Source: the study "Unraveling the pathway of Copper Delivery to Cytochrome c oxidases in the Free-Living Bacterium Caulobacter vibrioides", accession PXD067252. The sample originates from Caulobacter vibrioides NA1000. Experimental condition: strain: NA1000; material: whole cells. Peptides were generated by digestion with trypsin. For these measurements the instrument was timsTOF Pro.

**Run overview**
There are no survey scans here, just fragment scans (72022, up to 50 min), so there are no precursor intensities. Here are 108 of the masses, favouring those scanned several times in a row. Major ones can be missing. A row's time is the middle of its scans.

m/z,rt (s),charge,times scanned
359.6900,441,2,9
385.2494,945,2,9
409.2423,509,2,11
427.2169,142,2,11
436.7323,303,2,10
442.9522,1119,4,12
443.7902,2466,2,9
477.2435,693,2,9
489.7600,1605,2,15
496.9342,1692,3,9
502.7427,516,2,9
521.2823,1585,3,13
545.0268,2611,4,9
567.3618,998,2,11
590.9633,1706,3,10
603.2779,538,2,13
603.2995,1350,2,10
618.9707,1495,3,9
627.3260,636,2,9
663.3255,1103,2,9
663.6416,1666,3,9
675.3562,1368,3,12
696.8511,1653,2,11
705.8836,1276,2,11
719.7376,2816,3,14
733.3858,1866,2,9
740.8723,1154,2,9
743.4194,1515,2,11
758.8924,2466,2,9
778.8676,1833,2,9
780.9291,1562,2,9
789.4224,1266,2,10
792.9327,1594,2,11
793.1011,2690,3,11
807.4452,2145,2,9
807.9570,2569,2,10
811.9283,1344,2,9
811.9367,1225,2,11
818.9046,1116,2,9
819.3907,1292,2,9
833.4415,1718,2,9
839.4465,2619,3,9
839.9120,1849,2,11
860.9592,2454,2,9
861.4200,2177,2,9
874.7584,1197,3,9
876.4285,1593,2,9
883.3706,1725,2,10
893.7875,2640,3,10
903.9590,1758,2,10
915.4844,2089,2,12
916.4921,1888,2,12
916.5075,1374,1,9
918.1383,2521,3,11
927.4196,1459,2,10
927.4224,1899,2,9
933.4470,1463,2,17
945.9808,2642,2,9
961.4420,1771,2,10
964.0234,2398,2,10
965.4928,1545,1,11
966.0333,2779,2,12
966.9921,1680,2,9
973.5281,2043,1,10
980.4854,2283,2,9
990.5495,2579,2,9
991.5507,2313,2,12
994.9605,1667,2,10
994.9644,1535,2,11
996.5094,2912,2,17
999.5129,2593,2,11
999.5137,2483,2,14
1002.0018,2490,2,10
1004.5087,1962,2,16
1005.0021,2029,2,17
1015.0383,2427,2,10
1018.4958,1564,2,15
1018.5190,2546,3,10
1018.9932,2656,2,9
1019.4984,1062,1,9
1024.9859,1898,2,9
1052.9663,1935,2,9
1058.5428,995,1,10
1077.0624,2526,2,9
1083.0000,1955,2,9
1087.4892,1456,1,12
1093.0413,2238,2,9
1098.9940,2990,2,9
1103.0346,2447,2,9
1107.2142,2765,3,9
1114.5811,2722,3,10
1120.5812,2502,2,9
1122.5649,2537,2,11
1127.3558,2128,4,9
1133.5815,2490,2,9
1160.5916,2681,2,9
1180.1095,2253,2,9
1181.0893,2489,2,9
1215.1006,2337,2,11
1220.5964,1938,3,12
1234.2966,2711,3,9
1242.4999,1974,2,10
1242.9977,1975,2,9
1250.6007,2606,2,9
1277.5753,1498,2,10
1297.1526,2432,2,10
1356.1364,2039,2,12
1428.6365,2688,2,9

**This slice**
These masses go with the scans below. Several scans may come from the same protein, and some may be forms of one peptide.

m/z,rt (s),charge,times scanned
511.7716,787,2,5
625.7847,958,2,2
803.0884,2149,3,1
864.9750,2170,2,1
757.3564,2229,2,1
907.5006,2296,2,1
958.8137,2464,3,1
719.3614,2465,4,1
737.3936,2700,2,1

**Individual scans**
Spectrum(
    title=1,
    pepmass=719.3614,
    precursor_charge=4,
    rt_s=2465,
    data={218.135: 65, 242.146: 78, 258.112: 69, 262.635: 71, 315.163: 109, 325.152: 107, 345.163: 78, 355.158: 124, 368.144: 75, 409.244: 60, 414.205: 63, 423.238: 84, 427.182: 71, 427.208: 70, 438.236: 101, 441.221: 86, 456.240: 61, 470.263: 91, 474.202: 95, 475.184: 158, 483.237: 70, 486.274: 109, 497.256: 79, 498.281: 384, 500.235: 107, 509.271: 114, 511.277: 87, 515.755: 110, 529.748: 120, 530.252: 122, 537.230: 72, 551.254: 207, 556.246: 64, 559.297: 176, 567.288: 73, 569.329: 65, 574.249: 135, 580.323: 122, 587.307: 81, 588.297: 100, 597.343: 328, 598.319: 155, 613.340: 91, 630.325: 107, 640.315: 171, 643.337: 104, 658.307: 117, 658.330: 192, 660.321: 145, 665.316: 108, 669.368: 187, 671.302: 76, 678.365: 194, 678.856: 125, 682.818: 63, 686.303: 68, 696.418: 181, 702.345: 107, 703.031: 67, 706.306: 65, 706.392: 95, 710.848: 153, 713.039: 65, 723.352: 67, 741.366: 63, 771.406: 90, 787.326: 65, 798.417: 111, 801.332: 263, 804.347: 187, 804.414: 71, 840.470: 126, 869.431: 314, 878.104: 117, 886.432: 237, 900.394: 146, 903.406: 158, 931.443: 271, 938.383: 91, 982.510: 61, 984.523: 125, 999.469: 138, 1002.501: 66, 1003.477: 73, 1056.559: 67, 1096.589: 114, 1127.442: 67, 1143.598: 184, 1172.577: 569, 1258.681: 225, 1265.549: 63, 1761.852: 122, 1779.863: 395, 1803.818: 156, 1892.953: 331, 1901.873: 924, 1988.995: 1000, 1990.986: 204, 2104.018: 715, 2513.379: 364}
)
Rank 1: MLGDGLAIDPLGSTLHAPC(cam)DGSVVSVHR (prob. 0.90)
Protein: phosphoenolpyruvate--protein phosphotransferase (CCNA_00571, A0A0H3C647)
Peaks accounted for: internal-TLHA at 423.24 | b5 at 474.20 | y4 at 498.28 | internal-PLGSTL at 569.33 | y5-NH3 at 580.32 | y5 at 597.34 | a7 at 630.33 | b7-H2O at 640.32 | b7 at 658.33 | y6 at 696.42 | y13++ at 710.85 | b8 at 771.41 | y8 at 840.47 | b9 at 886.43 | b11 at 1096.59 | y17-NH3 at 1761.85 | y19 at 1989.00 | y20 at 2104.02
Looks chimeric with: EQPFDDVETVVVDNMHER (3+, m/z 720.33): y3 at 441.22 | y5 at 686.30 | y6 at 801.33 | y7 at 900.39 | y8 at 999.47 | y16 at 1901.87

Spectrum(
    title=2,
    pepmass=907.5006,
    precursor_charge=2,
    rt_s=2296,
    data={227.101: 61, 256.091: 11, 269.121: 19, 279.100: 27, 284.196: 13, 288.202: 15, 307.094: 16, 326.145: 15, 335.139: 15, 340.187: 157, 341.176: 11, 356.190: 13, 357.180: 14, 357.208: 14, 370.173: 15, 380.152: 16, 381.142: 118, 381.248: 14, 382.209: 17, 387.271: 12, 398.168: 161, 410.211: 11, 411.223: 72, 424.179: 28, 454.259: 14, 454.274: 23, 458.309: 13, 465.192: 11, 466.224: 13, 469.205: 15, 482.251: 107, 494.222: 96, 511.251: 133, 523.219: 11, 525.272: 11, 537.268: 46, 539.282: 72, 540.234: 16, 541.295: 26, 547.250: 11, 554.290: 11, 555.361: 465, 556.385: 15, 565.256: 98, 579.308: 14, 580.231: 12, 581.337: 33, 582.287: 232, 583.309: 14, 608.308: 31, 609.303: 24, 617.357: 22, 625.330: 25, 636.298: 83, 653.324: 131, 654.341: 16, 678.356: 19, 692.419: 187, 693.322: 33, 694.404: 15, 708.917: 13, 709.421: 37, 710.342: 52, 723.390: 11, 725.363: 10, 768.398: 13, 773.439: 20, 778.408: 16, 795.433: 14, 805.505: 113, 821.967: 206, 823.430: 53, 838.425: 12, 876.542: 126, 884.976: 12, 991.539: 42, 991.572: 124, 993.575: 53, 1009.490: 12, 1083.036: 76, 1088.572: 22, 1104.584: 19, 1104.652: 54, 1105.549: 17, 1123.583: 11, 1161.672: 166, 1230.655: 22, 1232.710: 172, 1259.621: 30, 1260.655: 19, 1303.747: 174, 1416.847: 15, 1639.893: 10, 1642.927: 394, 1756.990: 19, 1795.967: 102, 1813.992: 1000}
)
Rank 1: GNPELAAGIDALHPAVLR (prob. 0.99)
Protein: phosphoenolpyruvate--protein phosphotransferase (CCNA_00571, A0A0H3C647)
Peaks accounted for: internal-PE at 227.10 | b3 at 269.12 | internal-AVL at 284.20 | y2 at 288.20 | internal-PEL at 340.19 | a4 at 370.17 | b4-H2O at 380.15 | b4-NH3 at 381.14 | internal-PAVL at 381.25 | y3 at 387.27 | b4 at 398.17 | internal-PELA at 411.22 | y4 at 458.31 | b5-NH3 at 494.22 | b5 at 511.25 | internal-PELAAG at 539.28 | a6 at 554.29 | y5 at 555.36 | b6-NH3 at 565.26 | y11++ at 581.34 | b6 at 582.29 | a7 at 625.33 | b7-NH3 at 636.30 | b7 at 653.32 | y6 at 692.42 | b8-NH3 at 693.32 | y14++ at 708.92 | b8 at 710.34 | y15++ at 773.44 | a9 at 795.43 | y7 at 805.51 | y16++ at 821.97 | b9 at 823.43 | y8 at 876.54 | y9 at 991.57 | b11 at 1009.49 | y10 at 1104.65 | b12-NH3 at 1105.55 | y11 at 1161.67 | y12 at 1232.71 | y13 at 1303.75 | y14 at 1416.85 | b17 at 1639.89 | y16 at 1642.93 | prec at 1813.99

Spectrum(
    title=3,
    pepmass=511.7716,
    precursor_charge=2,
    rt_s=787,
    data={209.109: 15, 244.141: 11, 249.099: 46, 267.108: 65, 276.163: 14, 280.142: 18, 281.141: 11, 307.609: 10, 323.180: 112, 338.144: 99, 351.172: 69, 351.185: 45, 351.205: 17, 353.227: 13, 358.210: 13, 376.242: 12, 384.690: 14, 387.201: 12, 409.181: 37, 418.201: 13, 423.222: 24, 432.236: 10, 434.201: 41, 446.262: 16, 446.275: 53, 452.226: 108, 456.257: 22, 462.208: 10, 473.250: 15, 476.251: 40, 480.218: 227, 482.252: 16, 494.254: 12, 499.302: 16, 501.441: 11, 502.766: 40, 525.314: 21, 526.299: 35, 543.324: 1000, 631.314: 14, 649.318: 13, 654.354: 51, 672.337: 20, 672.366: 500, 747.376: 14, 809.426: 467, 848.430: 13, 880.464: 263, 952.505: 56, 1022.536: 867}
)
Rank 1: AAAHEPAVTR (prob. 0.99)
Protein: phosphoenolpyruvate--protein phosphotransferase (CCNA_00571, A0A0H3C647)
Peaks accounted for: internal-HE-H2O at 249.10 | internal-HE at 267.11 | y2 at 276.16 | internal-AAH at 280.14 | a4 at 323.18 | internal-AHE at 338.14 | b4 at 351.17 | y3-NH3 at 358.21 | internal-AAHE at 409.18 | y4 at 446.28 | a5 at 452.23 | b5-H2O at 462.21 | y9++ at 476.25 | b5 at 480.22 | prec-H2O++ at 502.77 | y5-H2O at 525.31 | y5-NH3 at 526.30 | y5 at 543.32 | y6-H2O at 654.35 | y6 at 672.37 | b8 at 747.38 | y7 at 809.43 | b9 at 848.43 | y8 at 880.46 | prec at 1022.54

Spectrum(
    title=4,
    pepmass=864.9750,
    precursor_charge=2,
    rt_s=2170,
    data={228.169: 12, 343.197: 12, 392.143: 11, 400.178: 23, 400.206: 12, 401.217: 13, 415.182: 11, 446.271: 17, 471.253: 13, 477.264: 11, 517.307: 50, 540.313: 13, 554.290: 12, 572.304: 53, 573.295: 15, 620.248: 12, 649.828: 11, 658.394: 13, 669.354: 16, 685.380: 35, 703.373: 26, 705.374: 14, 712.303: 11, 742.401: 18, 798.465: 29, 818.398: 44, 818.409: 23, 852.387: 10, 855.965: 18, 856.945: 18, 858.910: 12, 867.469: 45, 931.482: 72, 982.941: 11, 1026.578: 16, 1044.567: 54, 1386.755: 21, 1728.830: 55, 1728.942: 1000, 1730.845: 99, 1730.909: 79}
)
Rank 1: VKDGATLILDADAGTLR (prob. 0.99)
Protein: phosphoenolpyruvate--protein phosphotransferase (CCNA_00571, A0A0H3C647)
Peaks accounted for: b2 at 228.17 | b3 at 343.20 | internal-LDAD at 415.18 | y4 at 446.27 | b5 at 471.25 | y5 at 517.31 | b11-H2O++ at 540.31 | b6-H2O at 554.29 | b6 at 572.30 | b7 at 685.38 | y7 at 703.37 | y15-H2O++ at 742.40 | b8 at 798.47 | y8 at 818.40 | prec-H2O++ at 855.97 | y9 at 931.48 | b10 at 1026.58 | y10 at 1044.57 | y14 at 1386.76 | prec at 1728.94

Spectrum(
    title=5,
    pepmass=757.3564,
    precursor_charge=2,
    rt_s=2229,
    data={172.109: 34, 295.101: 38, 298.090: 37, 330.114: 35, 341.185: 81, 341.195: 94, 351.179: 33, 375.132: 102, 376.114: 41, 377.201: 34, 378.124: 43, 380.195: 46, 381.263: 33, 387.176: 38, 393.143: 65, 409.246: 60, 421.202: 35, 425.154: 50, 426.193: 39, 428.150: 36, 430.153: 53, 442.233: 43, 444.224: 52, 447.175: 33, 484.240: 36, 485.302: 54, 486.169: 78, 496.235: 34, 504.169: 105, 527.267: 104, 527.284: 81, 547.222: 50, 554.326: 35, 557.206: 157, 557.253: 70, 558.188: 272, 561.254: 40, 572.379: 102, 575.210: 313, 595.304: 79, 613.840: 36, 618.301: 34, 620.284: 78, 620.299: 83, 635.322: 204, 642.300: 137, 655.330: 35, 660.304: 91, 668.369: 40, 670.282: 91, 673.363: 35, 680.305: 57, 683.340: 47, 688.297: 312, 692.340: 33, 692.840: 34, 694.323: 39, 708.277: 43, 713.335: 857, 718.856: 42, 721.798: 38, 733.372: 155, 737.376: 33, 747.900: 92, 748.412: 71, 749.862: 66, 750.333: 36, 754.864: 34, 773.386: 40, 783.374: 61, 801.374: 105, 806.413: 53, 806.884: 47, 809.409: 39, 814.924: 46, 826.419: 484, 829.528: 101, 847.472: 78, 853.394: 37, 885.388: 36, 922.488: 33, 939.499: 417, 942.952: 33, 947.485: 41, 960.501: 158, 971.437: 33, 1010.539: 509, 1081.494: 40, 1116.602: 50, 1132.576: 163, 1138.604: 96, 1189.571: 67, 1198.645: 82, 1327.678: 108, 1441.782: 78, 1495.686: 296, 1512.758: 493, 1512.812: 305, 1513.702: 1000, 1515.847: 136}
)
Rank 1: EDMQALIADWHGK (prob. 0.99)
Protein: Guanine deaminase (CCNA_02699, A0A0H3CCV3)
Peaks accounted for: y3 at 341.20 | internal-DMQ at 375.13 | b3 at 376.11 | internal-MQAL at 444.22 | b4-H2O at 486.17 | b4 at 504.17 | y4 at 527.27 | b5-H2O at 557.21 | b5-NH3 at 558.19 | b5 at 575.21 | y11++ at 635.32 | y5 at 642.30 | a6 at 660.30 | b6-H2O at 670.28 | b6 at 688.30 | y12++ at 692.84 | y6 at 713.34 | a7 at 773.39 | b7-H2O at 783.37 | b7 at 801.37 | y7-NH3 at 809.41 | y7 at 826.42 | y8-NH3 at 922.49 | y8 at 939.50 | y9 at 1010.54 | y10 at 1138.60 | prec at 1513.70
Looks chimeric with: IGVQGVNLLNETTR (2+, m/z 757.42): b6 at 554.33 | y5 at 620.30 | b7 at 668.37 | y10 at 1116.60

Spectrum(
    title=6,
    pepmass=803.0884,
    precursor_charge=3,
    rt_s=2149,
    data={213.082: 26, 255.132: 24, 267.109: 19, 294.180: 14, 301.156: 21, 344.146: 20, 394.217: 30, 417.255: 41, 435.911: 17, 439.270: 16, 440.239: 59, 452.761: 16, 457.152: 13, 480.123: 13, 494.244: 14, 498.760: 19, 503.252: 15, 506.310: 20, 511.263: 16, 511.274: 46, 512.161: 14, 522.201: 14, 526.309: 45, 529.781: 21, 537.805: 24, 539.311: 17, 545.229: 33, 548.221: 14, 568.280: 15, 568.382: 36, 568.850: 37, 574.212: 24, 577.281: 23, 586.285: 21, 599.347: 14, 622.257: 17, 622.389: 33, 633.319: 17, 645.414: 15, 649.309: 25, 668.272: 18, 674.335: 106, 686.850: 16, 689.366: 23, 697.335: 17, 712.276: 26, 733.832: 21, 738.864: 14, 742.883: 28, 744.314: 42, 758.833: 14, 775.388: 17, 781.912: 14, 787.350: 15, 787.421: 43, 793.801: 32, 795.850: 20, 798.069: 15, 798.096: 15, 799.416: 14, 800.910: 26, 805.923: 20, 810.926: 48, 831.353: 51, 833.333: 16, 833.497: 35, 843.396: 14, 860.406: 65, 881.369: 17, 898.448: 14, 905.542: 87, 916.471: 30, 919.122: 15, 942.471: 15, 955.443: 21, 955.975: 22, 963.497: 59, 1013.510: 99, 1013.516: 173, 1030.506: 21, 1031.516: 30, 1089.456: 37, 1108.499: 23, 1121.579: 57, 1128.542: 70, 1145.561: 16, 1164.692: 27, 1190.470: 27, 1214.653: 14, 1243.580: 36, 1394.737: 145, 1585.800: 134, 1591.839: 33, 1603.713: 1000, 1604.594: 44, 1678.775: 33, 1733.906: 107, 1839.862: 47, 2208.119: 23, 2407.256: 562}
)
Rank 1: KAILAAHQAFLDDPELYAGAHR (prob. 0.99)
Protein: phosphoenolpyruvate--protein phosphotransferase (CCNA_00571, A0A0H3C647)
Peaks accounted for: internal-LDD at 344.15 | y7++ at 394.22 | b8++ at 417.26 | y4 at 440.24 | y5-NH3 at 494.24 | internal-PELY at 503.25 | y5 at 511.27 | b10++ at 526.31 | b6 at 568.38 | y6 at 674.34 | b13-NH3++ at 689.37 | y7 at 787.42 | b15++ at 810.93 | b8 at 833.50 | y15-NH3++ at 843.40 | y8-H2O at 898.45 | y8 at 916.47 | y17++ at 955.98 | y9 at 1013.52 | y10 at 1128.54 | b11 at 1164.69 | y11 at 1243.58 | b13 at 1394.74 | b16 at 1733.91 | y16 at 1839.86 | y20 at 2208.12 | prec at 2407.26

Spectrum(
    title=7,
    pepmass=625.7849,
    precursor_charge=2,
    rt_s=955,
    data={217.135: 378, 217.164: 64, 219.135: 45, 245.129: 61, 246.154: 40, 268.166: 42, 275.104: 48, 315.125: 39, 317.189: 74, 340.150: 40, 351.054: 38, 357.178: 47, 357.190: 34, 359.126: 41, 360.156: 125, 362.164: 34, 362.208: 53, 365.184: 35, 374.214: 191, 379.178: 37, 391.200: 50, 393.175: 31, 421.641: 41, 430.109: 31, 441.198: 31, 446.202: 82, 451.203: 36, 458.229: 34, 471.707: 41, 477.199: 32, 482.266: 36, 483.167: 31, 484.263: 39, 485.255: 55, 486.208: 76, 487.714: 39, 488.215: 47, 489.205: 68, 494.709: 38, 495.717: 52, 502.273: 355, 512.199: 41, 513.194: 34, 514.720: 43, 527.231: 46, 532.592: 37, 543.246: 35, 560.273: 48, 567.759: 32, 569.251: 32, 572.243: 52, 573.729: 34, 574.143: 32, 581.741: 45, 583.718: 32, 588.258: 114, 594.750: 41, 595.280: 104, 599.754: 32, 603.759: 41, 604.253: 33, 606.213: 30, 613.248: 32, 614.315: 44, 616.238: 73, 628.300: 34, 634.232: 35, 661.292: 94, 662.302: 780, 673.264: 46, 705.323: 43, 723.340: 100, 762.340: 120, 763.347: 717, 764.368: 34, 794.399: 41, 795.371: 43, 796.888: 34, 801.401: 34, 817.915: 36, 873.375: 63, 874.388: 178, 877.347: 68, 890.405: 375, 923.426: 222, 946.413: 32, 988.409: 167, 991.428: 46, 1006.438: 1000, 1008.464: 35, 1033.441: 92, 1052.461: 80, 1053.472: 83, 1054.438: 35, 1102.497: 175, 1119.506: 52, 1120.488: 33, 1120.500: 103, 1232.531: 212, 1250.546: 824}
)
Rank 1: MIDQTC(cam)QGAAR (prob. 0.99)
Protein: phosphoenolpyruvate--protein phosphotransferase (CCNA_00571, A0A0H3C647)
Peaks accounted for: a2 at 217.14 | b2 at 245.13 | y2 at 246.15 | y3 at 317.19 | y4-NH3 at 357.19 | b3 at 360.16 | y4 at 374.21 | y8++ at 446.20 | y5-NH3 at 485.26 | b4 at 488.22 | y9-H2O++ at 494.71 | y5 at 502.27 | y10++ at 560.27 | b5-NH3 at 572.24 | y6 at 662.30 | y7 at 763.35 | y8-NH3 at 874.39 | b7 at 877.35 | y9-H2O at 988.41 | y9 at 1006.44 | y10-NH3 at 1102.50 | y10 at 1119.51 | prec at 1250.55

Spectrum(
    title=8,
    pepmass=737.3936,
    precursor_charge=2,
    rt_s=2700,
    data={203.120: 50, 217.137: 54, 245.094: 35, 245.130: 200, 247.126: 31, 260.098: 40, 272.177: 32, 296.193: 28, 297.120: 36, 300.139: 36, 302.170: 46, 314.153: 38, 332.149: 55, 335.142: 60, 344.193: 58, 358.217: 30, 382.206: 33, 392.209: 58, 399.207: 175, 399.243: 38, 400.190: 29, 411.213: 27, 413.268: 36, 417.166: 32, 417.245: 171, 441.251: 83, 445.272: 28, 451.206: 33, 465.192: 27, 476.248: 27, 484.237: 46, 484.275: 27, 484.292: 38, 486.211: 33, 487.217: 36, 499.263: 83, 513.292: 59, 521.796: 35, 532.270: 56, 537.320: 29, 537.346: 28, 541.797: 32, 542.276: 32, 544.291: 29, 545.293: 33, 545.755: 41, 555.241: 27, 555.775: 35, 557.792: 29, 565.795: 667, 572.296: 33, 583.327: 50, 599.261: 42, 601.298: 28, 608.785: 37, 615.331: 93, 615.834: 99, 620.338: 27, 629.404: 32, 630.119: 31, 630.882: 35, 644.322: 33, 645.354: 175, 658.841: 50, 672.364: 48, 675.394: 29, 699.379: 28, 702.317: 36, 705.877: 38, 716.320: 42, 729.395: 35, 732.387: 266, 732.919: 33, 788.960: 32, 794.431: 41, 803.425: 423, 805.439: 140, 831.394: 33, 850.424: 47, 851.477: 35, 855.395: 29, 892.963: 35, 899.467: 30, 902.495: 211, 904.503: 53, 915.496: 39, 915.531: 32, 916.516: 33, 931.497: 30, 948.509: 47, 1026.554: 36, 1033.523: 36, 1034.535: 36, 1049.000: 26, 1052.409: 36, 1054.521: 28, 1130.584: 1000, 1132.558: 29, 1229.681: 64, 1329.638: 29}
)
Rank 1: IMVPMVASLDELR (prob. 0.99)
Protein: phosphoenolpyruvate--protein phosphotransferase (CCNA_00571, A0A0H3C647)
Peaks accounted for: a2 at 217.14 | b2 at 245.13 | internal-PMVA at 399.21 | y3 at 417.25 | b4 at 441.25 | y4 at 532.27 | y10++ at 565.80 | b5 at 572.30 | y11++ at 615.33 | y11++ isotope at 615.83 | y5 at 645.35 | y6 at 732.39 | y7 at 803.43 | y8 at 902.50 | y9 at 1033.52 | y9 isotope at 1034.54 | y10 at 1130.58

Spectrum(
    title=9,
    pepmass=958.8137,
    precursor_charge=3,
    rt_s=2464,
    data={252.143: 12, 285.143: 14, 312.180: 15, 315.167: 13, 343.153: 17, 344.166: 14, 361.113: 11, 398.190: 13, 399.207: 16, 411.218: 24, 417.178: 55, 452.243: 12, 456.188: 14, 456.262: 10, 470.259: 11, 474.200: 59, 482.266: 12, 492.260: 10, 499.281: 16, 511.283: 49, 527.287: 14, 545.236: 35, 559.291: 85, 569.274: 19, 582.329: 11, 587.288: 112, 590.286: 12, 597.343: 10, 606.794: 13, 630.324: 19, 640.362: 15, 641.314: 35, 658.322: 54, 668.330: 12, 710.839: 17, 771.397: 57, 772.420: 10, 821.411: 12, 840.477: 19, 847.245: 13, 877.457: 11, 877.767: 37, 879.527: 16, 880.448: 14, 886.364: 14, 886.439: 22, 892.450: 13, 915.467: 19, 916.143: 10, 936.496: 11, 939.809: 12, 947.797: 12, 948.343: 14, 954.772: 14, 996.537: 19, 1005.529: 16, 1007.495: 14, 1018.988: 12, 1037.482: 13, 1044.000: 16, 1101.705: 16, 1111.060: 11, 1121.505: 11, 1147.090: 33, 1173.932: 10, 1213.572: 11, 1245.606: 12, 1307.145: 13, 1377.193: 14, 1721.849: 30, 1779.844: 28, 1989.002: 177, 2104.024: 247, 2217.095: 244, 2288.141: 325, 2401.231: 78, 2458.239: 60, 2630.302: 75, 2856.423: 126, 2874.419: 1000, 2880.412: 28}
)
Same neutral mass as scan 1, in a different charge state and at about the same time. Shared peaks include that scan's b7, b8, b9, y5, y8, y13++, y19 and y20.
Rank 1: MLGDGLAIDPLGSTLHAPC(cam)DGSVVSVHR (prob. 0.99)
Protein: phosphoenolpyruvate--protein phosphotransferase (CCNA_00571, A0A0H3C647)
Peaks accounted for: y2 at 312.18 | b4 at 417.18 | b5-H2O at 456.19 | b5 at 474.20 | a6 at 559.29 | b6-H2O at 569.27 | b6 at 587.29 | y5 at 597.34 | y11++ at 606.79 | a7 at 630.32 | b7 at 658.32 | y13++ at 710.84 | b8 at 771.40 | y8 at 840.48 | b18++ at 880.45 | b9 at 886.44 | b21-H2O++ at 1037.48 | y20-NH3++ at 1044.00 | y26-NH3++ at 1307.15 | y16 at 1721.85 | y19 at 1989.00 | y20 at 2104.02 | y21 at 2217.10 | y22 at 2288.14 | y23 at 2401.23 | y24 at 2458.24 | y26 at 2630.30 | prec at 2874.42

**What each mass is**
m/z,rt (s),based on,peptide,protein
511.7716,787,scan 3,AAAHEPAVTR,phosphoenolpyruvate--protein phosphotransferase (A0A0H3C647)
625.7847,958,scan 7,MIDQTC(cam)QGAAR,phosphoenolpyruvate--protein phosphotransferase (A0A0H3C647)
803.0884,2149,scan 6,KAILAAHQAFLDDPELYAGAHR,phosphoenolpyruvate--protein phosphotransferase (A0A0H3C647)
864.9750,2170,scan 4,VKDGATLILDADAGTLR,phosphoenolpyruvate--protein phosphotransferase (A0A0H3C647)
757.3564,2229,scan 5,EDMQALIADWHGK,Guanine deaminase (A0A0H3CCV3)
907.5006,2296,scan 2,GNPELAAGIDALHPAVLR,phosphoenolpyruvate--protein phosphotransferase (A0A0H3C647)
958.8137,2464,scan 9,MLGDGLAIDPLGSTLHAPC(cam)DGSVVSVHR,phosphoenolpyruvate--protein phosphotransferase (A0A0H3C647)
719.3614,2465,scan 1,MLGDGLAIDPLGSTLHAPC(cam)DGSVVSVHR,phosphoenolpyruvate--protein phosphotransferase (A0A0H3C647)
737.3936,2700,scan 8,IMVPMVASLDELR,phosphoenolpyruvate--protein phosphotransferase (A0A0H3C647)

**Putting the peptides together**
- Scans 1, 2, 3, 4, 6, 7, 8 and 9: 7 peptides of phosphoenolpyruvate--protein phosphotransferase (CCNA_00571, A0A0H3C647). These scans cover residues 57-84, 377-398, 517-533, 560-569, 693-705 and 766-794 of its 878 residues.